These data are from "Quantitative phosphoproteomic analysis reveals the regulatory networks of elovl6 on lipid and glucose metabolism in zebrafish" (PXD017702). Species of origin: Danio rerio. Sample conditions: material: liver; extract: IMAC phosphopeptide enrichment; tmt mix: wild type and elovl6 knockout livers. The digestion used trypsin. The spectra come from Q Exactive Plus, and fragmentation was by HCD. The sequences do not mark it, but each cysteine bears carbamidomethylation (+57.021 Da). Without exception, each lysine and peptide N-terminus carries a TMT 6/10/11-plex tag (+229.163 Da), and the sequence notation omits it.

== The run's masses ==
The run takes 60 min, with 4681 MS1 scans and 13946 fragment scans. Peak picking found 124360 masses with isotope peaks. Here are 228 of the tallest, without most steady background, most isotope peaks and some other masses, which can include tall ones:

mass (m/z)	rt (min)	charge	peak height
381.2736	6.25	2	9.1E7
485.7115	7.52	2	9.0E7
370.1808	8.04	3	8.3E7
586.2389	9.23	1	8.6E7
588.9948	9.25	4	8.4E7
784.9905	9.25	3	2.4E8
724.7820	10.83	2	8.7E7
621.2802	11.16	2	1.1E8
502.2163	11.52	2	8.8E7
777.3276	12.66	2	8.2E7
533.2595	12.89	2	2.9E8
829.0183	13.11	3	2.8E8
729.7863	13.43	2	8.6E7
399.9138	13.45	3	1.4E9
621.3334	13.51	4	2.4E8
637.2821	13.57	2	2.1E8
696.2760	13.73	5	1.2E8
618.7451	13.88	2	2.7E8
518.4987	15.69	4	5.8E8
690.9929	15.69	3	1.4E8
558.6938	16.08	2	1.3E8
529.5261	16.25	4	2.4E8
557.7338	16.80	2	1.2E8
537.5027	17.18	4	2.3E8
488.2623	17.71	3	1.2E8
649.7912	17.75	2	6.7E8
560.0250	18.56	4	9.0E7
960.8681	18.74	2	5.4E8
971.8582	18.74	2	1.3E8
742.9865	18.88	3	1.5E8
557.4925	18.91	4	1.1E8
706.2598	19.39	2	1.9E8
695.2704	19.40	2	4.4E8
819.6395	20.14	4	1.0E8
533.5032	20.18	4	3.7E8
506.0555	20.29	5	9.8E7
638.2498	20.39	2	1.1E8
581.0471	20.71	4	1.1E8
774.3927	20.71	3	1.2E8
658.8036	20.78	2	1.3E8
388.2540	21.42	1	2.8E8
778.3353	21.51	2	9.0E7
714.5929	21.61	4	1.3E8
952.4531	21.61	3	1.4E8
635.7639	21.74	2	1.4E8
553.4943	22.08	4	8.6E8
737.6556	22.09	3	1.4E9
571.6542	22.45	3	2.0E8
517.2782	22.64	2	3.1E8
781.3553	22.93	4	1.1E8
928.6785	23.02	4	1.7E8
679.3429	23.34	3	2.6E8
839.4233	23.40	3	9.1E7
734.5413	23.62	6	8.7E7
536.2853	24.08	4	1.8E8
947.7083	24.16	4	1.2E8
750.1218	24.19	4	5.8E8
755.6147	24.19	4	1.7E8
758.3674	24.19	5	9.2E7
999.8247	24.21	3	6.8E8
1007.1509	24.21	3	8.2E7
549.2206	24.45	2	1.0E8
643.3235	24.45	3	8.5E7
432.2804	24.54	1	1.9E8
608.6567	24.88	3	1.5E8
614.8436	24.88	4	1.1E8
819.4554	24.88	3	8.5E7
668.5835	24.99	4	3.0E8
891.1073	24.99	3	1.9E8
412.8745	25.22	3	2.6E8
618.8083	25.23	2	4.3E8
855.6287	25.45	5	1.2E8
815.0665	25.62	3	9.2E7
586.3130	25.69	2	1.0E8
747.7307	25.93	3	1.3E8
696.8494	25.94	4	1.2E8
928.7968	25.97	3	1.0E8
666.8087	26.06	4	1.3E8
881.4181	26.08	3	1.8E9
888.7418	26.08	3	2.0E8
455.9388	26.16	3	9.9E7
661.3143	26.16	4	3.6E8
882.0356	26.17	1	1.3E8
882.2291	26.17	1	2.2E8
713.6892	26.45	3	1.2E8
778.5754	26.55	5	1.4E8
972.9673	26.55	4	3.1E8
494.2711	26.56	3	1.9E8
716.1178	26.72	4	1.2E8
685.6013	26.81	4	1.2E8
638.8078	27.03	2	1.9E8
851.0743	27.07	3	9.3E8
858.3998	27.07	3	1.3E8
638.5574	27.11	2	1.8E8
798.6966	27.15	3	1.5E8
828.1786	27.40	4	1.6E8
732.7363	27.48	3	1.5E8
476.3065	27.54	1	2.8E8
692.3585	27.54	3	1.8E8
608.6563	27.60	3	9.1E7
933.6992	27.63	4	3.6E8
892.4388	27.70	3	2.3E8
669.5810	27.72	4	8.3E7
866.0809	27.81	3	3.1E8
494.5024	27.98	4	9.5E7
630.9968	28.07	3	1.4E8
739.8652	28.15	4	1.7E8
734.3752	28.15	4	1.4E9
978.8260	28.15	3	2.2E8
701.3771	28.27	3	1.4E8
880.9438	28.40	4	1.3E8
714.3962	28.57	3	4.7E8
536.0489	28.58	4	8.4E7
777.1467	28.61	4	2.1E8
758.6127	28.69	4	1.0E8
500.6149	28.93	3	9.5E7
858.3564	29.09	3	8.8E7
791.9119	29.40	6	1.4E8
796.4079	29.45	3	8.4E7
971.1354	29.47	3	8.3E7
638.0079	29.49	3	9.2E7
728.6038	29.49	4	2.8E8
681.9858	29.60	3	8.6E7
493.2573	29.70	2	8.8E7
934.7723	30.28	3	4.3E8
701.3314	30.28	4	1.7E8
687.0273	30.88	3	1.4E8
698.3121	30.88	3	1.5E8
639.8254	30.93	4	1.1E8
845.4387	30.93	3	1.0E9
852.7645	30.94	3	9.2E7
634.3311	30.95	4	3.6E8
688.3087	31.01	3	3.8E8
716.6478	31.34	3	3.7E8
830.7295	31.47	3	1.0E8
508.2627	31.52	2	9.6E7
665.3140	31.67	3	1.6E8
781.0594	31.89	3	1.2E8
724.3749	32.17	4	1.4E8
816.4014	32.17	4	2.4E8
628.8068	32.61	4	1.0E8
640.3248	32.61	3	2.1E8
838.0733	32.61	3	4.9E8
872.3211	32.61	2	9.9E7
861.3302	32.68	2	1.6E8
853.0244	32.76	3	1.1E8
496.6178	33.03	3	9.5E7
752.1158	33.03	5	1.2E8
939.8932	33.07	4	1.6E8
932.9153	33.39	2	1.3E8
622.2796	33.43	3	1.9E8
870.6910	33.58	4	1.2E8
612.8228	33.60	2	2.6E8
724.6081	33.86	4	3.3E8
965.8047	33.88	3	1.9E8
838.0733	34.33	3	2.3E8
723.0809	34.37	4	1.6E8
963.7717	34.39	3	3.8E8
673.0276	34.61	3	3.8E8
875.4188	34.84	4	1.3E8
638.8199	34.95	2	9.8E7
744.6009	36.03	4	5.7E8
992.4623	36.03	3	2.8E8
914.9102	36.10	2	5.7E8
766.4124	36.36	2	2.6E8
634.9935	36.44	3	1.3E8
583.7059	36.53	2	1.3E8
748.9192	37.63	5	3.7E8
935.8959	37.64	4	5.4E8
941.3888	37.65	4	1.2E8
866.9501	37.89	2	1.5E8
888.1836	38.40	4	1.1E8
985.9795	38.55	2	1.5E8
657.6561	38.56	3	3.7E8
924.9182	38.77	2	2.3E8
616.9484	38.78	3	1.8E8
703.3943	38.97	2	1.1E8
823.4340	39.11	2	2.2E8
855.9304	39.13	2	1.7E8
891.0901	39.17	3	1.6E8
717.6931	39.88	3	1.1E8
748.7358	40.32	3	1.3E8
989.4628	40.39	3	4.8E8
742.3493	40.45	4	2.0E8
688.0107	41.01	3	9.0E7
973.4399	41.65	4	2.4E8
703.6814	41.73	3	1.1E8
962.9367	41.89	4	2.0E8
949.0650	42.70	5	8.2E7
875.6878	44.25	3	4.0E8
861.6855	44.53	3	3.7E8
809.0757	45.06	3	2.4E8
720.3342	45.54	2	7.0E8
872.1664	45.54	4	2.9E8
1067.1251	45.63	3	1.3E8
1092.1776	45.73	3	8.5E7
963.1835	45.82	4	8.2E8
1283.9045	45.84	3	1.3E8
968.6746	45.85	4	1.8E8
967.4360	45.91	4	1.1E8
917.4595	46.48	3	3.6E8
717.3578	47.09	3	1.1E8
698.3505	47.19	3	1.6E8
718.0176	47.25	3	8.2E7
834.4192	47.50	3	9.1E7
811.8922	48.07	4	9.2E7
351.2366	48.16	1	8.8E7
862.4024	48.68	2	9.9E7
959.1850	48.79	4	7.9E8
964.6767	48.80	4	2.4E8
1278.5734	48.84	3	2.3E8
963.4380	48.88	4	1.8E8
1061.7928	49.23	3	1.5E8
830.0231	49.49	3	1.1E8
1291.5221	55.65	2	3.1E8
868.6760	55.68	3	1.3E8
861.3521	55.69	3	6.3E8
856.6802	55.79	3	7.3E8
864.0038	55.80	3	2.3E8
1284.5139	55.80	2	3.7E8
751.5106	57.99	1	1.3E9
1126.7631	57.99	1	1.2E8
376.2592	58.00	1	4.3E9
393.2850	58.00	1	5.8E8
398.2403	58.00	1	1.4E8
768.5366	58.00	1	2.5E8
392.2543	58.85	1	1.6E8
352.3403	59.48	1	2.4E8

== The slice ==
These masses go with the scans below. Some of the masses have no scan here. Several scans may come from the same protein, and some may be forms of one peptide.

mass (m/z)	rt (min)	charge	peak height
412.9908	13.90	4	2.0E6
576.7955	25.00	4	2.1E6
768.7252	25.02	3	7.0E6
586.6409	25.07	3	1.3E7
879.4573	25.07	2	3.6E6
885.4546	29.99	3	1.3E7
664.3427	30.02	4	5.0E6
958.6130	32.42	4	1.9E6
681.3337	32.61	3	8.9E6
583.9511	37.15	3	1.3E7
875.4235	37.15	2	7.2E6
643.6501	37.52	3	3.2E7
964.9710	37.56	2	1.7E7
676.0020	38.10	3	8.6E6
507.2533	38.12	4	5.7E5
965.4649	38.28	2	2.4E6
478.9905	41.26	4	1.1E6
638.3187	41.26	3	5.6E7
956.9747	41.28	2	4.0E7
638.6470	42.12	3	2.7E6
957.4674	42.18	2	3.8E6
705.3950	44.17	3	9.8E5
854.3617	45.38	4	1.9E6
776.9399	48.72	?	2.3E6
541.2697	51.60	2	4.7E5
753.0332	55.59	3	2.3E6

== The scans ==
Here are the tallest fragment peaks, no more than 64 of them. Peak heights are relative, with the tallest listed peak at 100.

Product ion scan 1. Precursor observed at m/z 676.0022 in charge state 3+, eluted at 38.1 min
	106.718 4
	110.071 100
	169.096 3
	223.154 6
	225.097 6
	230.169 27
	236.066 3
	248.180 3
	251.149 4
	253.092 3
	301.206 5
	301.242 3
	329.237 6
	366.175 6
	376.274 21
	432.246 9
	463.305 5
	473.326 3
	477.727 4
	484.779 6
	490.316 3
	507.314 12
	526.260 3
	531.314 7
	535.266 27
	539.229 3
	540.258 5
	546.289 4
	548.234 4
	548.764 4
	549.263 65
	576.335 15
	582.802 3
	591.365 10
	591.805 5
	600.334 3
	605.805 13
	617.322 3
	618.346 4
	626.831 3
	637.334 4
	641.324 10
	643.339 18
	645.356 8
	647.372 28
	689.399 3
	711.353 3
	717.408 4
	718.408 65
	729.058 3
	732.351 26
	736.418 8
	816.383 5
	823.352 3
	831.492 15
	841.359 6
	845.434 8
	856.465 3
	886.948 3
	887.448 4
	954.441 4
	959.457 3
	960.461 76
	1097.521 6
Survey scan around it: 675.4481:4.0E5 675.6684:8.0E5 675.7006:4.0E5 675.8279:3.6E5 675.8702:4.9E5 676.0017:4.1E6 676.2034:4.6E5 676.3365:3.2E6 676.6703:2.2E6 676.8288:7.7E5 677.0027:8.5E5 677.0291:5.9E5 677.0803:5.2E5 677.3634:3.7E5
Explained peaks:
| m/z | ion |
|---|---|
| 376.274 | y1 |
| 507.314 | y2 |
| 816.383 | y5 |
| 329.237 | b1 |
| 546.289 | b3 |
| 617.322 | b4 |
| 732.351 | b5 |
| 845.434 | b6 |
| 960.461 | b7 |
| 1097.521 | b8 |
| 549.263 | b8^2+ |
| 605.805 | b9^2+ |
| 641.324 | b10^2+ |
| 576.335 | y3-H3PO4 |
| 647.372 | y4-H3PO4 |
| 718.408 | y5-H3PO4 |
| 831.492 | y6-H3PO4 |
| 484.779 | y7-H3PO4^2+ |
| 540.258 | b8-H2O^2+ |
| 711.353 | b12-H3PO4^2+ |
| 301.242 | a1 |
| 643.339 | parent-H3PO4^3+ |
| 223.154 | int. HI-CO |
| 225.097 | int. DH-CO |
| 251.149 | int. HI |
| 253.092 | int. DH |
| 366.175 | int. LDH |
| 110.071 | Imm-H |
| 230.169 | cleaved tag |
Candidates, best first:
* VGCADLDHIAAS(ph)MK: 99%
Protein: AKT1 substrate 1 (proline-rich) (akt1s1, E7EY34)

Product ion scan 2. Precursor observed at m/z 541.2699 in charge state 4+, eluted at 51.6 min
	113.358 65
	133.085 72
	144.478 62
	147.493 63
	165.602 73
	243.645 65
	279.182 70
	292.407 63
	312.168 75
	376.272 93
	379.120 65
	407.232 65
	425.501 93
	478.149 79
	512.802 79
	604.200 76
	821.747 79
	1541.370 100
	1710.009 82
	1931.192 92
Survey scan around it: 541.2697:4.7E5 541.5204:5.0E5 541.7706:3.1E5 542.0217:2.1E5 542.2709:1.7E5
Explained peaks: no assignments
Candidates, best first: not identified

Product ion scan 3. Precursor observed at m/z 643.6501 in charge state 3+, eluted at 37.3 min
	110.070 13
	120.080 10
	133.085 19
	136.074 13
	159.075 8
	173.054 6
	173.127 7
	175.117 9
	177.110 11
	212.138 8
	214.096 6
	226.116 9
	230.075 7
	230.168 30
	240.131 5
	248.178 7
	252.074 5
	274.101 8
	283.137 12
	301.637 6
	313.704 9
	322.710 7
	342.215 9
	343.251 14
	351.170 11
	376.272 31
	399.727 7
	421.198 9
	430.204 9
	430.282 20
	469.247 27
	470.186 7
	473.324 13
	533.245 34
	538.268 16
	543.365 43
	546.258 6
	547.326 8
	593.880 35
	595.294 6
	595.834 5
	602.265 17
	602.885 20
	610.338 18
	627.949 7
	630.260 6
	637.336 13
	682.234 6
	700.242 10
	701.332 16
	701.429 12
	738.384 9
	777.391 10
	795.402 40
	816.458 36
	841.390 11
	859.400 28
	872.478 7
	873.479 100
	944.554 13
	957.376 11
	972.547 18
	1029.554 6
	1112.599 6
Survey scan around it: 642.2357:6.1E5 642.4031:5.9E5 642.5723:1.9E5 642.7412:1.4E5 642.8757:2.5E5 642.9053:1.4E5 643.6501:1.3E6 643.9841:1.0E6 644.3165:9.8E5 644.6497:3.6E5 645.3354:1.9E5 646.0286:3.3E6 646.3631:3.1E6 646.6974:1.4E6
Explained peaks:
| m/z | ion |
|---|---|
| 175.117 | y1 |
| 533.245 | y4 |
| 700.242 | y5 |
| 957.376 | y8 |
| 343.251 | b1 |
| 430.282 | b2 |
| 543.365 | b3 |
| 701.429 | b5 |
| 816.458 | b6 |
| 873.479 | b7 |
| 972.547 | b8 |
| 469.247 | y4-CH4SO |
| 602.265 | y5-H3PO4 |
| 682.234 | y5-H2O |
| 301.637 | y5-H3PO4^2+ |
| 701.332 | y6-H3PO4 |
| 351.170 | y6-H3PO4^2+ |
| 859.400 | y8-H3PO4 |
| 430.204 | y8-H3PO4^2+ |
| 470.186 | y8-H2O^2+ |
| 1112.599 | b10-H2O |
| 944.554 | a8 |
| 159.075 | int. TG |
| 173.054 | int. GD |
| 230.075 | int. GDG |
| 274.101 | int. TGD |
| 230.168 | cleaved tag |
Candidates, best first:
* LSLTGDGVGTVS(ph)PNM(ox)R: 99%
Protein: AKT1 substrate 1 (proline-rich) (akt1s1, E7EY34)

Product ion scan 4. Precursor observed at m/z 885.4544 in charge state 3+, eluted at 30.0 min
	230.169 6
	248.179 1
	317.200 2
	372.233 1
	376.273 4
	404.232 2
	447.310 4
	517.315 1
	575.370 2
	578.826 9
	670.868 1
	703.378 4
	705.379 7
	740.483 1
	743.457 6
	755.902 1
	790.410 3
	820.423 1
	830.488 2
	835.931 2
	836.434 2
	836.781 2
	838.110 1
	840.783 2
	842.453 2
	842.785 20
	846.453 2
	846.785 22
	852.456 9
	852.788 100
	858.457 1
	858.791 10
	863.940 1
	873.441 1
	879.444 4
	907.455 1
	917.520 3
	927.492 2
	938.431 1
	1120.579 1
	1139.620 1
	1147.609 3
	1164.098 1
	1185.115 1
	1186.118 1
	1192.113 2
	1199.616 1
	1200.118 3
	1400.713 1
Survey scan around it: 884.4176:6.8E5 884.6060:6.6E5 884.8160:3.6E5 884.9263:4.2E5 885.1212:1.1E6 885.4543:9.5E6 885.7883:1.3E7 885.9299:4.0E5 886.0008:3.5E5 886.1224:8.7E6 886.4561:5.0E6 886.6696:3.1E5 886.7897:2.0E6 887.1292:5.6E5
Explained peaks:
| m/z | ion |
|---|---|
| 376.273 | y1 |
| 447.310 | y2 |
| 575.370 | y3 |
| 743.457 | y5 |
| 372.233 | y5^2+ |
| 830.488 | y6 |
| 917.520 | y7 |
| 1147.609 | y9 |
| 317.200 | b1 |
| 404.232 | b2 |
| 517.315 | b3 |
| 703.378 | b5 |
| 790.410 | b6 |
| 578.826 | b9^2+ |
| 670.868 | b11^2+ |
| 1400.713 | y12-H3PO4 |
| 927.492 | y16-H3PO4^2+ |
| 1120.579 | y20-H3PO4^2+ |
| 1139.620 | b9-NH3 |
| 705.379 | b12-H3PO4^2+ |
| 755.902 | b13-H3PO4^2+ |
| 820.423 | b14-H3PO4^2+ |
| 863.940 | b15-H3PO4^2+ |
| 907.455 | b16-H3PO4^2+ |
| 852.788 | parent-H3PO4^3+ |
| 879.444 | parent-H2O^3+ |
| 230.169 | cleaved tag |
Candidates, best first:
* SSLGESPLRPSS(ph)TESSPAQAK: 90%
* SSLGESPLRPS(ph)STESSPAQAK: 5%
The site of the modification is ambiguous.
Protein: Coiled-coil domain-containing protein 9 isoform X1 (ccdc9, A0AC58HAW8)

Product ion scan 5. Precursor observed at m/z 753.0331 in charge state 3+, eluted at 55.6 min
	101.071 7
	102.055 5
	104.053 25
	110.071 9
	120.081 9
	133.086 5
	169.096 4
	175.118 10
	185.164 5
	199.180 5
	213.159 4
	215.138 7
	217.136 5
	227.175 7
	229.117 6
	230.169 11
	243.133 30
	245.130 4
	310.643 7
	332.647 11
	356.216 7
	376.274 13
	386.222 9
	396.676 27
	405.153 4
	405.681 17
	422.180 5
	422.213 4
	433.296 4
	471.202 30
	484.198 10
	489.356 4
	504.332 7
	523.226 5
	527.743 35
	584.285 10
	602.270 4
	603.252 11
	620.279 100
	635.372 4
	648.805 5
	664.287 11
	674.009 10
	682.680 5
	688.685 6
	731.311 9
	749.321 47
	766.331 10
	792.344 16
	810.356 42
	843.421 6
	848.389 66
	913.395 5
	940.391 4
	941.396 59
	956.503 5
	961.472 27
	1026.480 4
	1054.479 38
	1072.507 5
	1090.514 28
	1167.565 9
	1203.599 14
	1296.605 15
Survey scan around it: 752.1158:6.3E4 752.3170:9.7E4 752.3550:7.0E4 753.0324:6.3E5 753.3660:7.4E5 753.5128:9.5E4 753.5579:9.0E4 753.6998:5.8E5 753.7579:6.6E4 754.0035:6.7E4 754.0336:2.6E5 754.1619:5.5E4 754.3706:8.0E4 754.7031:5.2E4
Explained peaks:
| m/z | ion |
|---|---|
| 175.118 | y1 |
| 422.180 | y3 |
| 523.226 | y4 |
| 620.279 | y5 |
| 310.643 | y5^2+ |
| 749.321 | y6 |
| 848.389 | y7 |
| 961.472 | y8 |
| 1090.514 | y9 |
| 1203.599 | y10 |
| 484.198 | b2 |
| 810.356 | b5 |
| 941.396 | b6 |
| 1054.479 | b7 |
| 1167.565 | b8 |
| 1296.605 | b9 |
| 405.153 | y3-NH3 |
| 602.270 | y5-H2O |
| 603.252 | y5-NH3 |
| 731.311 | y6-H2O |
| 1072.507 | y9-H2O |
| 386.222 | b2-H3PO4 |
| 664.287 | b4-H2O |
| 792.344 | b5-H2O |
| 843.421 | b6-H3PO4 |
| 956.503 | b7-H3PO4 |
| 913.395 | a6 |
| 1026.480 | a7 |
| 185.164 | int. IV-CO |
| 199.180 | int. LL-CO |
| 213.159 | int. IV |
| 215.138 | int. LE-CO |
| 217.136 | int. ML-CO |
| 227.175 | int. LL |
| 229.117 | int. VE |
| 243.133 | int. LE |
| 245.130 | int. ML |
| 356.216 | int. LLE |
| 101.071 | Imm-Q |
| 102.055 | Imm-E |
| 104.053 | Imm-M |
| 230.169 | cleaved tag |
Candidates, best first:
* SS(ph)PTQMLLEIVEPTSCR: 80%
* S(ph)SPTQMLLEIVEPTSCR: 20%
The site of the modification is ambiguous.
Protein: Zinc finger protein 407 (znf407, A0AC58HIS2)

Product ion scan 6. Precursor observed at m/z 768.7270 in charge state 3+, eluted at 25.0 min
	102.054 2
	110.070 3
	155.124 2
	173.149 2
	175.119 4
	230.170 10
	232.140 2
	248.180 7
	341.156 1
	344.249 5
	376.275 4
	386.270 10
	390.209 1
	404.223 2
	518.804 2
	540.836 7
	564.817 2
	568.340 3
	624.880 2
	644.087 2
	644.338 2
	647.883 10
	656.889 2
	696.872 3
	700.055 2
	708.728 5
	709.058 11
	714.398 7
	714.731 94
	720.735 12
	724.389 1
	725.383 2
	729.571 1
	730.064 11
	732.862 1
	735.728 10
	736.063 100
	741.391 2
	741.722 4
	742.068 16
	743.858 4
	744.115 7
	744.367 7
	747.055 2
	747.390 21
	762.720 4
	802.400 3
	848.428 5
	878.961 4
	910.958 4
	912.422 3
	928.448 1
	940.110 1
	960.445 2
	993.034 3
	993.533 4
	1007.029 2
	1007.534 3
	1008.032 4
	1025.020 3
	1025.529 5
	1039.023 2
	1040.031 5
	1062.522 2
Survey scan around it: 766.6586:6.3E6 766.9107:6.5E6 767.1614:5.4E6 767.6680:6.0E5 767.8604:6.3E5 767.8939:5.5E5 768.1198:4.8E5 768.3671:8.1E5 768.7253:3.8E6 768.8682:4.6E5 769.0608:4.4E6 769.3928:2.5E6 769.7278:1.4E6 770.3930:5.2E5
Explained peaks:
| m/z | ion |
|---|---|
| 175.119 | y1 |
| 232.140 | y2 |
| 912.422 | y8 |
| 386.270 | b1 |
| 696.872 | b9^2+ |
| 848.428 | y8-CH4SO |
| 1062.522 | y10-CH4SO |
| 910.958 | y16-H3PO4^2+ |
| 540.836 | b7-H3PO4^2+ |
| 647.883 | b9-H3PO4^2+ |
| 736.063 | parent-H3PO4^3+ |
| 747.390 | parent-CH4SO^3+ |
| 762.720 | parent-H2O^3+ |
| 230.170 | cleaved tag |
Candidates, best first:
* RPGGKGS(ph)VDM(ox)TLSMTGR: 55%
* RPGGKGS(ph)VDMTLSM(ox)TGR: 35%
The site of the modification is ambiguous.
Protein: Coiled-coil domain-containing protein 9 isoform X1 (ccdc9, A0AC58HAW8)

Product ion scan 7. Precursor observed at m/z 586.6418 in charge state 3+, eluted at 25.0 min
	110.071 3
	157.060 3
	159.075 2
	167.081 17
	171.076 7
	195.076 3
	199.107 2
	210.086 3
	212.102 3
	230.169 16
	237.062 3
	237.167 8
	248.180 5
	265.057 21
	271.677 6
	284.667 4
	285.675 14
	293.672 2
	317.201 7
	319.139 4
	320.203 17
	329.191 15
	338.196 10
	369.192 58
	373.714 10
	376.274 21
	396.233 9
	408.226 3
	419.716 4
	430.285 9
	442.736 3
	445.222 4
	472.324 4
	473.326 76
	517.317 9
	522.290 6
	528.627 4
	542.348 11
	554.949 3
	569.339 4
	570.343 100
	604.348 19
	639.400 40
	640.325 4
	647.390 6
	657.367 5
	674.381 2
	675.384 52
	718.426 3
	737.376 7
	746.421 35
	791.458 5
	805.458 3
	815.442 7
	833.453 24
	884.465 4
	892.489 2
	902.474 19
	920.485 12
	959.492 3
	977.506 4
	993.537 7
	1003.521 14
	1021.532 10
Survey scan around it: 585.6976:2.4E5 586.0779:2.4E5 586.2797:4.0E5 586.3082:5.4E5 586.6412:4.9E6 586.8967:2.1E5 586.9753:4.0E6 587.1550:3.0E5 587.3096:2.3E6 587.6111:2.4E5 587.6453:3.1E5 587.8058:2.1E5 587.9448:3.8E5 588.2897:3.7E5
Explained peaks:
| m/z | ion |
|---|---|
| 376.274 | y1 |
| 473.326 | y2 |
| 237.167 | y2^2+ |
| 640.325 | y3 |
| 737.376 | y4 |
| 369.192 | y4^2+ |
| 419.716 | y5^2+ |
| 317.201 | b1 |
| 430.285 | b2 |
| 517.317 | b3 |
| 604.348 | b4 |
| 675.384 | b5 |
| 746.421 | b6 |
| 833.453 | b7 |
| 920.485 | b8 |
| 1021.532 | b9 |
| 542.348 | y3-H3PO4 |
| 271.677 | y3-H3PO4^2+ |
| 639.400 | y4-H3PO4 |
| 320.203 | y4-H3PO4^2+ |
| 815.442 | b7-H2O |
| 902.474 | b8-H2O |
| 1003.521 | b9-H2O |
| 647.390 | a5 |
| 718.426 | a6 |
| 805.458 | a7 |
| 892.489 | a8 |
| 993.537 | a9 |
| 159.075 | int. SA |
| 199.107 | int. TP |
| 237.062 | int. PS(ph)-CO |
| 265.057 | int. PS(ph) |
| 230.169 | cleaved tag |
Candidates, best first:
* SISSAASSTPS(ph)PK: 99%
Protein: Coiled-coil domain-containing protein 9 isoform X1 (ccdc9, A0AC58HAW8)

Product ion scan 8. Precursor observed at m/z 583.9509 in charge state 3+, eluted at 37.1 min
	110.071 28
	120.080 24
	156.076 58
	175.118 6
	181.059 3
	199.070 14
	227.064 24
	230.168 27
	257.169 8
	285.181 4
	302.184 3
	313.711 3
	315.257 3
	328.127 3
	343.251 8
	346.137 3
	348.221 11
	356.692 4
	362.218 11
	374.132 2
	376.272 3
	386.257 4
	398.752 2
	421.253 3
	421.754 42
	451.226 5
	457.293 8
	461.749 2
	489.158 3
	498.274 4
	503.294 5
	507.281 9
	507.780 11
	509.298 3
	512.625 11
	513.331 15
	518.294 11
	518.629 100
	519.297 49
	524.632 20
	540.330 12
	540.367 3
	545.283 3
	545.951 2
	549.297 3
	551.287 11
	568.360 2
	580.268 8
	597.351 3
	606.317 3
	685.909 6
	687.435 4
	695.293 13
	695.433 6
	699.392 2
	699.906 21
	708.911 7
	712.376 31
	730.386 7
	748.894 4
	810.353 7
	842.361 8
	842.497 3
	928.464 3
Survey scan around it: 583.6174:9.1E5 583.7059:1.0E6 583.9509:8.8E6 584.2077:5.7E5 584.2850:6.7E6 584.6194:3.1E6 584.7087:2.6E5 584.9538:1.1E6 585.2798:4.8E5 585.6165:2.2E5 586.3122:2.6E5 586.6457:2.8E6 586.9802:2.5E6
Explained peaks:
| m/z | ion |
|---|---|
| 156.076 | y1 |
| 513.331 | y2 |
| 257.169 | y2^2+ |
| 313.711 | y3^2+ |
| 343.251 | b1 |
| 457.293 | b2 |
| 810.353 | b5 |
| 695.433 | y4-H3PO4 |
| 348.221 | y4-H3PO4^2+ |
| 842.497 | y5-H3PO4 |
| 421.754 | y5-H3PO4^2+ |
| 507.780 | y7-H3PO4^2+ |
| 695.293 | y9-H2O^2+ |
| 540.330 | b3-H3PO4 |
| 597.351 | b4-H3PO4 |
| 712.376 | b5-H3PO4 |
| 748.894 | b9-H3PO4^2+ |
| 315.257 | a1 |
| 551.287 | parent-H3PO4^3+ |
| 110.071 | Imm-H |
| 120.080 | Imm-F |
| 230.168 | cleaved tag |
Candidates, best first:
* LNT(ph)GDFS(ph)LKH: 99%
Protein: AKT1 substrate 1 (proline-rich) (akt1s1, E7EY34)

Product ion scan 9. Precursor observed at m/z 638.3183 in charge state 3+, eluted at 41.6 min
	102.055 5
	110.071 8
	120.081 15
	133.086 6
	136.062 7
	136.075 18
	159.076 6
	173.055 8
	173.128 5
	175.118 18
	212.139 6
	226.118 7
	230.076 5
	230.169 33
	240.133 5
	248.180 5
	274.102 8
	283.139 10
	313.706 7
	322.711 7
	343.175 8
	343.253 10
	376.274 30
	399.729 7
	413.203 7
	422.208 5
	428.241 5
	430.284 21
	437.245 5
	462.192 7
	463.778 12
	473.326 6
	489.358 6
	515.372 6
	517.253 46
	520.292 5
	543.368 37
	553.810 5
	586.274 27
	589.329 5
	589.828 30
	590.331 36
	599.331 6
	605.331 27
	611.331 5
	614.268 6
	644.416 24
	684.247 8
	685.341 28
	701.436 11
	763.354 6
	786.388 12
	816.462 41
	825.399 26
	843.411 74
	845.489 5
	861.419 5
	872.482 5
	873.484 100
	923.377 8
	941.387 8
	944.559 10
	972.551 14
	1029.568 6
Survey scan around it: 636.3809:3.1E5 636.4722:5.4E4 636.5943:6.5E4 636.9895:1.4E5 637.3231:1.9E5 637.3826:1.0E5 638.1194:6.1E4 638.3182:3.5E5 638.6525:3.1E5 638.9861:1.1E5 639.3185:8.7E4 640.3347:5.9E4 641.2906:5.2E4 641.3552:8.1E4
Against scan 3, this peptide measures about 16.00 Da lighter. The peaks in common include that scan's b1, b2, b3, b5, b6, b7, b8 and y1. Moved by the same mass: that scan's y4 to 517.253, y5 to 684.247, y8 to 941.387.
Explained peaks:
| m/z | ion |
|---|---|
| 175.118 | y1 |
| 517.253 | y4 |
| 684.247 | y5 |
| 941.387 | y8 |
| 343.253 | b1 |
| 430.284 | b2 |
| 543.368 | b3 |
| 644.416 | b4 |
| 701.436 | b5 |
| 816.462 | b6 |
| 873.484 | b7 |
| 972.551 | b8 |
| 1029.568 | b9 |
| 586.274 | y5-H3PO4 |
| 685.341 | y6-H3PO4 |
| 343.175 | y6-H3PO4^2+ |
| 786.388 | y7-H3PO4 |
| 843.411 | y8-H3PO4 |
| 923.377 | y8-H2O |
| 422.208 | y8-H3PO4^2+ |
| 462.192 | y8-H2O^2+ |
| 515.372 | a3 |
| 845.489 | a7 |
| 944.559 | a8 |
| 159.076 | int. TG |
| 173.055 | int. GD |
| 230.076 | int. GDG |
| 274.102 | int. TGD |
| 230.169 | cleaved tag |
Candidates, best first:
* LSLTGDGVGTVS(ph)PNMR: 99%
Protein: AKT1 substrate 1 (proline-rich) (akt1s1, E7EY34)

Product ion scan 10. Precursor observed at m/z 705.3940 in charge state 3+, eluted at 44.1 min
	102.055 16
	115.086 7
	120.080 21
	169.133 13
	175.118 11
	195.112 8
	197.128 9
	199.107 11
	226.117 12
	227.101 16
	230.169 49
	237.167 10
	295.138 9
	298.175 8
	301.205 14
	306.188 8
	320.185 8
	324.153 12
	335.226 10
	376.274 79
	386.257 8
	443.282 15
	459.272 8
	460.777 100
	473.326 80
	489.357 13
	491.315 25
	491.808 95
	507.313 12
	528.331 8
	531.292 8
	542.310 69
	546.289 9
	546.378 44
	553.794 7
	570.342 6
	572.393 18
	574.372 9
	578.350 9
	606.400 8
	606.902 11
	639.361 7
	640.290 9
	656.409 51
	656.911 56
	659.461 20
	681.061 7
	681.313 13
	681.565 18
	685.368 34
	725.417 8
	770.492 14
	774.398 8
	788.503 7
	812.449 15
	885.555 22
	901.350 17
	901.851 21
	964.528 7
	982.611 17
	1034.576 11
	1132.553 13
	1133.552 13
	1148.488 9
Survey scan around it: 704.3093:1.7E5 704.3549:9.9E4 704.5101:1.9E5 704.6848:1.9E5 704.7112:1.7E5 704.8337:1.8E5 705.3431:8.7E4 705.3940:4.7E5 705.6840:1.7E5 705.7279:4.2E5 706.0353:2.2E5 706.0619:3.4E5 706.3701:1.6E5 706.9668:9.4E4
Explained peaks:
| m/z | ion |
|---|---|
| 376.274 | y1 |
| 489.357 | y2 |
| 546.378 | y3 |
| 659.461 | y4 |
| 788.503 | y5 |
| 885.555 | y6 |
| 443.282 | y6^2+ |
| 982.611 | y7 |
| 491.808 | y7^2+ |
| 459.272 | b2 |
| 640.290 | b3 |
| 1132.553 | b8 |
| 542.310 | b3-H3PO4 |
| 639.361 | b4-H3PO4 |
| 1034.576 | b8-H3PO4 |
| 324.153 | int. PPQ(deam) |
| 230.169 | cleaved tag |
| 1133.552 | b8 M+1 |
Candidates, best first:
* TQT(ph)PPLGQPPQ(deam)LGLK: 90%
Protein: Eukaryotic translation initiation factor 4 gamma 2 (eif4g2b, A0A8M1N4J3)

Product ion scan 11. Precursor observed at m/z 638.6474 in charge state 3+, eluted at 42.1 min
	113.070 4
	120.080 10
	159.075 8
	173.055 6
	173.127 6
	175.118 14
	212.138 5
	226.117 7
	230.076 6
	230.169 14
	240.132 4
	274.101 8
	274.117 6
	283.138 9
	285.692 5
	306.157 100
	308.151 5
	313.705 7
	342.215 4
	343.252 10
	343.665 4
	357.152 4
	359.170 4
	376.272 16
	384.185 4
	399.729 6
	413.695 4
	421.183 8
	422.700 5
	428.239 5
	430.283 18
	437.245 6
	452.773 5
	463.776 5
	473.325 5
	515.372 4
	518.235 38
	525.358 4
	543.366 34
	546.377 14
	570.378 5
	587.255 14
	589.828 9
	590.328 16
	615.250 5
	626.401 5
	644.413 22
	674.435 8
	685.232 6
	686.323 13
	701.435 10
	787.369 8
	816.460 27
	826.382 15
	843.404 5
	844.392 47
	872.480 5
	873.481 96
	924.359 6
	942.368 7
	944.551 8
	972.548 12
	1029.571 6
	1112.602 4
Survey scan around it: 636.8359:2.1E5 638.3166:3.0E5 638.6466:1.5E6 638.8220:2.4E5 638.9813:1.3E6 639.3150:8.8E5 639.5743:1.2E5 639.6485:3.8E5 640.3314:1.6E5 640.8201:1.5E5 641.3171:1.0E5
Against scan 9, this peptide measures about 0.99 Da heavier. Shared peaks include scan 9's b3, b4, b5, b6, b7, b8, b9 and y1. Moved by the same mass: that scan's y4 to 518.235, y8 to 942.368.
Explained peaks:
| m/z | ion |
|---|---|
| 175.118 | y1 |
| 306.157 | y2 |
| 421.183 | y3 |
| 518.235 | y4 |
| 942.368 | y8 |
| 343.252 | b1 |
| 430.283 | b2 |
| 543.366 | b3 |
| 644.413 | b4 |
| 701.435 | b5 |
| 816.460 | b6 |
| 873.481 | b7 |
| 972.548 | b8 |
| 1029.571 | b9 |
| 587.255 | y5-H2O |
| 686.323 | y6-H2O |
| 343.665 | y6-H2O^2+ |
| 787.369 | y7-H3PO4 |
| 844.392 | y8-H3PO4 |
| 924.359 | y8-H2O |
| 422.700 | y8-H3PO4^2+ |
| 525.358 | b3-H2O |
| 626.401 | b4-H2O |
| 1112.602 | b10-H3PO4 |
| 515.372 | a3 |
| 944.551 | a8 |
| 159.075 | int. TG |
| 173.055 | int. GD |
| 230.076 | int. GDG |
| 274.101 | int. TGD |
| 230.169 | cleaved tag |
Candidates, best first:
* LSLTGDGVGT(ph)VSPN(deam)MR: 90%
Protein: AKT1 substrate 1 (proline-rich) (akt1s1, E7EY34)

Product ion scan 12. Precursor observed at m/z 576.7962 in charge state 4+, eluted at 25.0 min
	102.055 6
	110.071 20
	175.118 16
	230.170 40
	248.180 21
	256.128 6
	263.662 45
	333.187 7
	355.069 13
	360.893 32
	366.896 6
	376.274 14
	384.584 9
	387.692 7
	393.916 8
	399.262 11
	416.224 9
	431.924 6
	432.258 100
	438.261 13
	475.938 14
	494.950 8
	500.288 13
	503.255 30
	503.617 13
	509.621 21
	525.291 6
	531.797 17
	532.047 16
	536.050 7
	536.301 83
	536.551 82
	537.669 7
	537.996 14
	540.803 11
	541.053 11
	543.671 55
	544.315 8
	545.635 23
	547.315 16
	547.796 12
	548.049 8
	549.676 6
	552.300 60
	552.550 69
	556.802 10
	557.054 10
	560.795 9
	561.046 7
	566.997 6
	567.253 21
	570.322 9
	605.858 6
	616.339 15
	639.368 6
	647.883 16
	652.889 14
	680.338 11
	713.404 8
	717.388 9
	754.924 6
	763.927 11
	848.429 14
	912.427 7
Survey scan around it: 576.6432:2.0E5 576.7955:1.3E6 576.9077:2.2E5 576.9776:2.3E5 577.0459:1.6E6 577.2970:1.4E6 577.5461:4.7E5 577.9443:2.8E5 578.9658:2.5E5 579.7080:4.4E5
Explained peaks:
| m/z | ion |
|---|---|
| 175.118 | y1 |
| 333.187 | y3 |
| 567.253 | y5 |
| 680.338 | y6 |
| 912.427 | y8 |
| 416.224 | y4-CH4SO |
| 503.255 | y5-CH4SO |
| 616.339 | y6-CH4SO |
| 717.388 | y7-CH4SO |
| 848.429 | y8-CH4SO |
| 647.883 | b9-H3PO4^2+ |
| 713.404 | b10-H3PO4^2+ |
| 763.927 | b11-H3PO4^2+ |
| 552.300 | parent-H3PO4^4+ |
| 560.795 | parent-CH4SO^4+ |
| 230.170 | cleaved tag |
| 552.550 | parent-H3PO4^4+ M+1 |
| 561.046 | parent-CH4SO^4+ M+1 |
Candidates, best first:
* RPGGKGS(ph)VDMTLSM(ox)TGR: 90%
Protein: Coiled-coil domain-containing protein 9 isoform X1 (ccdc9, A0AC58HAW8)

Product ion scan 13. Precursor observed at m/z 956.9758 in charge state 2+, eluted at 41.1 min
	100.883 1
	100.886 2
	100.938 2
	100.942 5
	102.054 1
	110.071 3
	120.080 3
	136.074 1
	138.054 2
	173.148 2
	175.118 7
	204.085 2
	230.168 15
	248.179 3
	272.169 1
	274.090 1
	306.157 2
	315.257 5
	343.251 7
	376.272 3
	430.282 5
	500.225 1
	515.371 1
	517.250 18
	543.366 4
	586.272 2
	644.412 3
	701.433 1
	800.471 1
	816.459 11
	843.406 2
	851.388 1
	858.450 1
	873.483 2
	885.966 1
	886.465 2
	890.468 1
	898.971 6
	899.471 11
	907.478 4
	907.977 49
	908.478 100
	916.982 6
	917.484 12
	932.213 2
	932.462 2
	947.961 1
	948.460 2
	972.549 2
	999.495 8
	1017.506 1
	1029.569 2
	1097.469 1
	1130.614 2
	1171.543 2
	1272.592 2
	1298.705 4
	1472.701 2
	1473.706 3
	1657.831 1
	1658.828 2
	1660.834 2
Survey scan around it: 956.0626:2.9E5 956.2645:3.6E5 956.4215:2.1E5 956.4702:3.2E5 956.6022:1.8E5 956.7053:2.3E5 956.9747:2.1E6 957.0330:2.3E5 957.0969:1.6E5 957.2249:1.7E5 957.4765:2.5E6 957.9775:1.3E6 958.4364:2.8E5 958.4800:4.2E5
The same neutral mass as scan 9, in a different charge state and at about the same time. Shared peaks include that scan's b4, b5, b6, b7, b8, b9, y1 and y4.
Explained peaks:
| m/z | ion |
|---|---|
| 175.118 | y1 |
| 306.157 | y2 |
| 517.250 | y4 |
| 1097.469 | y10 |
| 343.251 | b1 |
| 430.282 | b2 |
| 543.366 | b3 |
| 644.412 | b4 |
| 701.433 | b5 |
| 816.459 | b6 |
| 873.483 | b7 |
| 972.549 | b8 |
| 1029.569 | b9 |
| 1130.614 | b10 |
| 500.225 | y4-NH3 |
| 586.272 | y5-H3PO4 |
| 843.406 | y8-H3PO4 |
| 999.495 | y10-H3PO4 |
| 1171.543 | y12-H3PO4 |
| 1272.592 | y13-H3PO4 |
| 1472.701 | y15-H3PO4 |
| 1298.705 | b12-H3PO4 |
| 315.257 | a1 |
| 515.371 | a3 |
| 907.977 | parent-H3PO4^2+ |
| 947.961 | parent-H2O^2+ |
| 948.460 | parent-NH3^2+ |
| 230.168 | cleaved tag |
| 908.478 | parent-H3PO4^2+ M+1 |
| 1473.706 | y15-H3PO4 M+1 |
Candidates, best first:
* LSLTGDGVGTVS(ph)PNMR: 99%
Protein: AKT1 substrate 1 (proline-rich) (akt1s1, E7EY34)

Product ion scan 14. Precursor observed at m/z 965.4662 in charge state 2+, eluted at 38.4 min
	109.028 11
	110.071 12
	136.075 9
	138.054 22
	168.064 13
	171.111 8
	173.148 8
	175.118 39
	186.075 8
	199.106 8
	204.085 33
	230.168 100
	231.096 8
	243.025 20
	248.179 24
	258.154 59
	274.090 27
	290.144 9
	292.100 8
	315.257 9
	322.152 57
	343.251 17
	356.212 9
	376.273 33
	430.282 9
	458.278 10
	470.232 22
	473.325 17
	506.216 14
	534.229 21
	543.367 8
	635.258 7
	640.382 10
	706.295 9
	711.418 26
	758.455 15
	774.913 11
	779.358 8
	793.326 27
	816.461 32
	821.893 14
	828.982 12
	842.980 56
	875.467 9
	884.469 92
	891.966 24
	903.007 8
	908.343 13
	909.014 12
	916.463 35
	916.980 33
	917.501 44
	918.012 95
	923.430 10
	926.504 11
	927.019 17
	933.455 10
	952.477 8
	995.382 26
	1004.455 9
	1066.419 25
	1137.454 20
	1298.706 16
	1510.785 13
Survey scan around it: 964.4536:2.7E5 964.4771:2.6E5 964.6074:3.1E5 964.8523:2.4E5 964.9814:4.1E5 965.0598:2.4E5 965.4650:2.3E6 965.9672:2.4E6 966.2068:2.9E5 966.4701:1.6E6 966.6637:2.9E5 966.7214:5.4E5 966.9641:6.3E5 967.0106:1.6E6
Relative to scan 3, the neutral mass is about 0.99 Da heavier. The peaks in common include scan 3's b1, b2, b3, b6 and y1. Shifted by that mass: scan 3's y4 to 534.229.
Explained peaks:
| m/z | ion |
|---|---|
| 175.118 | y1 |
| 322.152 | y2 |
| 534.229 | y4 |
| 343.251 | b1 |
| 430.282 | b2 |
| 543.367 | b3 |
| 816.461 | b6 |
| 258.154 | y2-CH4SO |
| 470.232 | y4-CH4SO |
| 1298.706 | b12-H3PO4 |
| 1510.785 | b14-H3PO4 |
| 315.257 | a1 |
| 916.463 | parent-H3PO4^2+ |
| 933.455 | parent-CH4SO^2+ |
| 230.168 | cleaved tag |
Candidates, best first:
* LSLTGDGVGTVS(ph)PN(deam)M(ox)R: 65%
Protein: AKT1 substrate 1 (proline-rich) (akt1s1, E7EY34), if the peptide is right

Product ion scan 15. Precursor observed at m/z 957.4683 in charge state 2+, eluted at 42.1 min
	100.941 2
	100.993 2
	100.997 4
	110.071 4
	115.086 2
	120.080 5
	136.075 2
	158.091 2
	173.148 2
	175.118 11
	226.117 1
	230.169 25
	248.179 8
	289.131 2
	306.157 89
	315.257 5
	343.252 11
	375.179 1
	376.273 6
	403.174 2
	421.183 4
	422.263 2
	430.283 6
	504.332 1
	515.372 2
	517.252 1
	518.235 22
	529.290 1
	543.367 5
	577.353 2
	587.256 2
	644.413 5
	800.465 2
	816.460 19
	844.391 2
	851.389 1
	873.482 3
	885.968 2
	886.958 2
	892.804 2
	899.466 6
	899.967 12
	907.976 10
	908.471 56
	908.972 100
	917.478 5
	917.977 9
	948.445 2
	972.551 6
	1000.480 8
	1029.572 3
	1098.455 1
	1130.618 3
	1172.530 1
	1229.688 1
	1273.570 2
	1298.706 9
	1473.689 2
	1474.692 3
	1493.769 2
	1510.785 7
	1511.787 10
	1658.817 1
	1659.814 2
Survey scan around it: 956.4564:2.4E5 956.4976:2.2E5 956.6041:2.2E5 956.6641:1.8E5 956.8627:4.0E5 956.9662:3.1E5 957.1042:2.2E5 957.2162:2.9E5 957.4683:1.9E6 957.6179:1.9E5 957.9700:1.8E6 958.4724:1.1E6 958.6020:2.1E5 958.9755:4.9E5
Same neutral mass as scan 11, at another charge and at about the same time. A modification may sit on another residue here, which would move the fragments between the two sites. Recurring here: that scan's b6, b7, b8, b9, y1, y2, y3 and y4.
Explained peaks:
| m/z | ion |
|---|---|
| 175.118 | y1 |
| 306.157 | y2 |
| 421.183 | y3 |
| 518.235 | y4 |
| 1098.455 | y10 |
| 343.252 | b1 |
| 430.283 | b2 |
| 543.367 | b3 |
| 644.413 | b4 |
| 816.460 | b6 |
| 873.482 | b7 |
| 972.551 | b8 |
| 1029.572 | b9 |
| 1130.618 | b10 |
| 1229.688 | b11 |
| 158.091 | y1-NH3 |
| 289.131 | y2-NH3 |
| 403.174 | y3-H2O |
| 587.256 | y5-H3PO4 |
| 844.391 | y8-H3PO4 |
| 1000.480 | y10-H3PO4 |
| 1172.530 | y12-H3PO4 |
| 1273.570 | y13-H3PO4 |
| 1473.689 | y15-H3PO4 |
| 1298.706 | b12-H3PO4 |
| 1510.785 | b14-H3PO4 |
| 315.257 | a1 |
| 515.372 | a3 |
| 908.471 | parent-H3PO4^2+ |
| 948.445 | parent-H2O^2+ |
| 230.169 | cleaved tag |
| 908.972 | parent-H3PO4^2+ M+1 |
| 1474.692 | y15-H3PO4 M+1 |
| 1511.787 | b14-H3PO4 M+1 |
Candidates, best first:
* LSLTGDGVGTVS(ph)PN(deam)MR: 90%
Protein: AKT1 substrate 1 (proline-rich) (akt1s1, E7EY34)

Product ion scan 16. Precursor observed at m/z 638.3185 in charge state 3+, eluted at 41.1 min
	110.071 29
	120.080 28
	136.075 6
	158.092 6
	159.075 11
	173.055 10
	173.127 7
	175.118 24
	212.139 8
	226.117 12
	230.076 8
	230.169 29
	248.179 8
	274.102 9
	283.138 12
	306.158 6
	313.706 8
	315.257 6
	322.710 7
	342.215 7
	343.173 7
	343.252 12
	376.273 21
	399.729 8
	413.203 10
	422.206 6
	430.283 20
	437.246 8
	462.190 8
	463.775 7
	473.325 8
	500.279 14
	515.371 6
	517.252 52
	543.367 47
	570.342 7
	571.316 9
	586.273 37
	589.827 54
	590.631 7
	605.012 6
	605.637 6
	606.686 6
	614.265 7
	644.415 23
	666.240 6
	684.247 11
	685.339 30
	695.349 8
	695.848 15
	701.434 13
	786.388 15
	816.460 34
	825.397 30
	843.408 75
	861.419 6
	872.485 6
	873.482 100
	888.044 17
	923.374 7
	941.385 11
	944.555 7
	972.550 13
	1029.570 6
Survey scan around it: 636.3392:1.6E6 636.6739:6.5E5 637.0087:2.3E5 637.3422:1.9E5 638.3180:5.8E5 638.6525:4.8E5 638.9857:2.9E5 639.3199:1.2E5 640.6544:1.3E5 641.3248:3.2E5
The same precursor as scan 9. The peaks in common include that scan's b6, b7, b8, b9, y1, y4, y5 and y8.
Explained peaks:
| m/z | ion |
|---|---|
| 175.118 | y1 |
| 306.158 | y2 |
| 517.252 | y4 |
| 684.247 | y5 |
| 941.385 | y8 |
| 343.252 | b1 |
| 430.283 | b2 |
| 543.367 | b3 |
| 644.415 | b4 |
| 701.434 | b5 |
| 816.460 | b6 |
| 873.482 | b7 |
| 972.550 | b8 |
| 1029.570 | b9 |
| 158.092 | y1-NH3 |
| 586.273 | y5-H3PO4 |
| 666.240 | y5-H2O |
| 685.339 | y6-H3PO4 |
| 343.173 | y6-H3PO4^2+ |
| 786.388 | y7-H3PO4 |
| 843.408 | y8-H3PO4 |
| 923.374 | y8-H2O |
| 422.206 | y8-H3PO4^2+ |
| 462.190 | y8-H2O^2+ |
| 315.257 | a1 |
| 515.371 | a3 |
| 944.555 | a8 |
| 159.075 | int. TG |
| 173.055 | int. GD |
| 230.076 | int. GDG |
| 274.102 | int. TGD |
| 230.169 | cleaved tag |
Candidates, best first:
* LSLTGDGVGTVS(ph)PNMR: 99%
Protein: AKT1 substrate 1 (proline-rich) (akt1s1, E7EY34)

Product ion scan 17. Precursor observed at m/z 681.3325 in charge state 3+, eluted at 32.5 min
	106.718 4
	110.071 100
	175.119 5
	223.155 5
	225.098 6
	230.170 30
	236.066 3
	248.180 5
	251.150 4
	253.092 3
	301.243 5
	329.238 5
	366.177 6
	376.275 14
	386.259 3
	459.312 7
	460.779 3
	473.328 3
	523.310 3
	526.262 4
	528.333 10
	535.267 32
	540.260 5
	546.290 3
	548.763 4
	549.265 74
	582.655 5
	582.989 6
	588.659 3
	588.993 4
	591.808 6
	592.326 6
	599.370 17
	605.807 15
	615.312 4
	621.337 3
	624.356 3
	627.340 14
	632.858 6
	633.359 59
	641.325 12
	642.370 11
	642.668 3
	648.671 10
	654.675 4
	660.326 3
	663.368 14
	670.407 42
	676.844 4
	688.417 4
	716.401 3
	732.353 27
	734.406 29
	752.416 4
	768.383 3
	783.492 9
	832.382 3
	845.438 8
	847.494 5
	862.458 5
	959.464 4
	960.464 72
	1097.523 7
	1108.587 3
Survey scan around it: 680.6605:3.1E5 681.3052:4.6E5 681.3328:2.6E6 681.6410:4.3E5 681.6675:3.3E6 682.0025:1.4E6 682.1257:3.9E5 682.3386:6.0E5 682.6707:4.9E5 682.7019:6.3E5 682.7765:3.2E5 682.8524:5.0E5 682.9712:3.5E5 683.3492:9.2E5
Compared with scan 1, the neutral mass is about 15.99 Da heavier. The peaks in common include scan 1's b5, b6, b7, b8, b8^2+, b9^2+, b10^2+ and y1. Moved by the same mass: that scan's y2 to 523.310, y5 to 832.382.
Explained peaks:
| m/z | ion |
|---|---|
| 376.275 | y1 |
| 523.310 | y2 |
| 832.382 | y5 |
| 329.238 | b1 |
| 386.259 | b2 |
| 546.290 | b3 |
| 732.353 | b5 |
| 845.438 | b6 |
| 960.464 | b7 |
| 1097.523 | b8 |
| 549.265 | b8^2+ |
| 605.807 | b9^2+ |
| 641.325 | b10^2+ |
| 676.844 | b11^2+ |
| 459.312 | y2-CH4SO |
| 592.326 | y3-H3PO4 |
| 663.368 | y4-H3PO4 |
| 734.406 | y5-H3PO4 |
| 768.383 | y5-CH4SO |
| 847.494 | y6-H3PO4 |
| 540.260 | b8-H2O^2+ |
| 301.243 | a1 |
| 648.671 | parent-H3PO4^3+ |
| 223.155 | int. HI-CO |
| 225.098 | int. DH-CO |
| 251.150 | int. HI |
| 253.092 | int. DH |
| 366.177 | int. LDH |
| 110.071 | Imm-H |
| 230.170 | cleaved tag |
Candidates, best first:
* VGCADLDHIAAS(ph)M(ox)K: 99%
Protein: AKT1 substrate 1 (proline-rich) (akt1s1, E7EY34)

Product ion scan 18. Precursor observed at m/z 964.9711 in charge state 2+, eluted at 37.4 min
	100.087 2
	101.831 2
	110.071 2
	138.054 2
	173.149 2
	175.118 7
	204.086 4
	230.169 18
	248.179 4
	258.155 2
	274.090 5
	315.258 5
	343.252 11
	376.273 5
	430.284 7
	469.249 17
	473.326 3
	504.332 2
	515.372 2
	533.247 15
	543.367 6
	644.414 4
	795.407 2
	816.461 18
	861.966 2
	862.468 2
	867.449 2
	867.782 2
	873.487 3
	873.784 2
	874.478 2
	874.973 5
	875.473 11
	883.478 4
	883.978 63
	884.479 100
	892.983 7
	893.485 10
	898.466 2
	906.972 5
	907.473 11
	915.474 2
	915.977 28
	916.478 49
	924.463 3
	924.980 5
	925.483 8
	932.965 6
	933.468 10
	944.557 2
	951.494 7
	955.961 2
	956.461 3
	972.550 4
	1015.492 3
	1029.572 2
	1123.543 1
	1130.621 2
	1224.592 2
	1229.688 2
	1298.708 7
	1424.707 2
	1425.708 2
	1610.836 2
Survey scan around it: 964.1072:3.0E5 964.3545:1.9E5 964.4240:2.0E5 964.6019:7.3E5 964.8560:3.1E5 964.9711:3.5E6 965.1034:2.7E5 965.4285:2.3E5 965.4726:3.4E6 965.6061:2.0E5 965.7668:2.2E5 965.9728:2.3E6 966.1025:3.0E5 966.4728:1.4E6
The same neutral mass as scan 3, at another charge and at about the same time. The peaks in common include scan 3's b1, b2, b3, b6, b7, b8, y1 and y4.
Explained peaks:
| m/z | ion |
|---|---|
| 175.118 | y1 |
| 533.247 | y4 |
| 343.252 | b1 |
| 430.284 | b2 |
| 543.367 | b3 |
| 644.414 | b4 |
| 816.461 | b6 |
| 873.487 | b7 |
| 972.550 | b8 |
| 1029.572 | b9 |
| 1130.621 | b10 |
| 1229.688 | b11 |
| 258.155 | y2-CH4SO |
| 469.249 | y4-CH4SO |
| 1015.492 | y10-H3PO4 |
| 1298.708 | b12-H3PO4 |
| 315.258 | a1 |
| 515.372 | a3 |
| 944.557 | a8 |
| 915.977 | parent-H3PO4^2+ |
| 932.965 | parent-CH4SO^2+ |
| 955.961 | parent-H2O^2+ |
| 230.169 | cleaved tag |
| 916.478 | parent-H3PO4^2+ M+1 |
| 933.468 | parent-CH4SO^2+ M+1 |
| 956.461 | parent-H2O^2+ M+1 |
Candidates, best first:
* LSLTGDGVGTVS(ph)PNM(ox)R: 99%
Protein: AKT1 substrate 1 (proline-rich) (akt1s1, E7EY34)

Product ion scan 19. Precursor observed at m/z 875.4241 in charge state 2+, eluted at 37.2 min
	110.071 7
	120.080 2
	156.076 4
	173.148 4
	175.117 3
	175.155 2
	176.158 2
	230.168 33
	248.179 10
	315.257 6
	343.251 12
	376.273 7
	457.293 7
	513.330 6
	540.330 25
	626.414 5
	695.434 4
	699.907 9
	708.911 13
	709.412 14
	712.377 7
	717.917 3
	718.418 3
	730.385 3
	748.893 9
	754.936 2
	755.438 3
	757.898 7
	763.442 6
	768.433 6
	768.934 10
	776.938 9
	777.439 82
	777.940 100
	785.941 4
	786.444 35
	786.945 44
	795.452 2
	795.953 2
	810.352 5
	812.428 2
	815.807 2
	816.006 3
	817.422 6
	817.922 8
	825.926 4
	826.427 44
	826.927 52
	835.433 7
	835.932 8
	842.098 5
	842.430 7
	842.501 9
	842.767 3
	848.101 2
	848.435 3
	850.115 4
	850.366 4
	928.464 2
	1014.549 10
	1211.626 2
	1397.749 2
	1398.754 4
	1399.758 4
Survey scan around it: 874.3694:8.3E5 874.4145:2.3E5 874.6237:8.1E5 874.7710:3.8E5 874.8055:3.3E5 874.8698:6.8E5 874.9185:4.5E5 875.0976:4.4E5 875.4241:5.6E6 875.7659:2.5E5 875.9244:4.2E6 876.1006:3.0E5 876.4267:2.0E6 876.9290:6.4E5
The same neutral mass as scan 8, at another charge and at about the same time. Recurring here: scan 8's b1, b2, b5, y1 and y2.
Explained peaks:
| m/z | ion |
|---|---|
| 156.076 | y1 |
| 513.330 | y2 |
| 626.414 | y3 |
| 343.251 | b1 |
| 457.293 | b2 |
| 810.352 | b5 |
| 695.434 | y4-H3PO4 |
| 842.501 | y5-H3PO4 |
| 1014.549 | y7-H3PO4 |
| 540.330 | b3-H3PO4 |
| 712.377 | b5-H3PO4 |
| 748.893 | b9-H3PO4^2+ |
| 315.257 | a1 |
| 826.427 | parent-H3PO4^2+ |
| 110.071 | Imm-H |
| 120.080 | Imm-F |
| 230.168 | cleaved tag |
| 826.927 | parent-H3PO4^2+ M+1 |
Candidates, best first:
* LNT(ph)GDFS(ph)LKH: 99%
Protein: AKT1 substrate 1 (proline-rich) (akt1s1, E7EY34)

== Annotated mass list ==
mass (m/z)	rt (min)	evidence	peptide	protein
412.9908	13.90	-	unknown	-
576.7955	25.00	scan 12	RPGGKGS(ph)VDMTLSM(ox)TGR	ccdc9
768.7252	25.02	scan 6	RPGGKGS(ph)VDM(ox)TLSMTGR (site uncertain)	ccdc9
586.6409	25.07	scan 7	SISSAASSTPS(ph)PK	ccdc9
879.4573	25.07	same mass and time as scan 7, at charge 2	SISSAASSTPS(ph)PK	ccdc9
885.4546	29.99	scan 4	SSLGESPLRPSS(ph)TESSPAQAK (site uncertain)	ccdc9
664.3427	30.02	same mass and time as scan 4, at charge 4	SSLGESPLRPSS(ph)TESSPAQAK (site uncertain)	ccdc9
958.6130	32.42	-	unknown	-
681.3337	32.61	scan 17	VGCADLDHIAAS(ph)M(ox)K	akt1s1
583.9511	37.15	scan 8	LNT(ph)GDFS(ph)LKH	akt1s1
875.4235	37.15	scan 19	LNT(ph)GDFS(ph)LKH	akt1s1
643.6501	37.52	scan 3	LSLTGDGVGTVS(ph)PNM(ox)R	akt1s1
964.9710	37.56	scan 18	LSLTGDGVGTVS(ph)PNM(ox)R	akt1s1
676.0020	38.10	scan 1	VGCADLDHIAAS(ph)MK	akt1s1
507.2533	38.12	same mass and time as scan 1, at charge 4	VGCADLDHIAAS(ph)MK	akt1s1
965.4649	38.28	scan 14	LSLTGDGVGTVS(ph)PN(deam)M(ox)R (uncertain)	akt1s1, if the peptide is right
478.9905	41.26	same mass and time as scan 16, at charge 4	LSLTGDGVGTVS(ph)PNMR	akt1s1
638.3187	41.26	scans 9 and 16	LSLTGDGVGTVS(ph)PNMR	akt1s1
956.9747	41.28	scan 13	LSLTGDGVGTVS(ph)PNMR	akt1s1
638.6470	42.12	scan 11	LSLTGDGVGT(ph)VSPN(deam)MR	akt1s1
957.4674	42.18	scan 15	LSLTGDGVGTVS(ph)PN(deam)MR	akt1s1
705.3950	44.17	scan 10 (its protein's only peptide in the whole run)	TQT(ph)PPLGQPPQ(deam)LGLK	eif4g2b (rests on one peptide)
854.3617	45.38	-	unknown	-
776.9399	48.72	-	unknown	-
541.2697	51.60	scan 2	unknown	-
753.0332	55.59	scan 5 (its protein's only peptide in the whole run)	SS(ph)PTQMLLEIVEPTSCR (site uncertain)	znf407 (rests on one peptide)

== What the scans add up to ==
- Scans 1, 3, 8, 9, 11, 13, 15, 16, 17, 18 and 19: 3 peptides of AKT1 substrate 1 (proline-rich) (akt1s1, E7EY34). These scans cover residues 134-149, 310-323 and 345-354 of its 354 residues. Scan 14 may belong here too.
- Scans 4, 6, 7 and 12: 3 peptides of Coiled-coil domain-containing protein 9 isoform X1 (ccdc9, A0AC58HAW8). These scans cover residues 283-299, 502-514 and 567-587 of its 685 residues.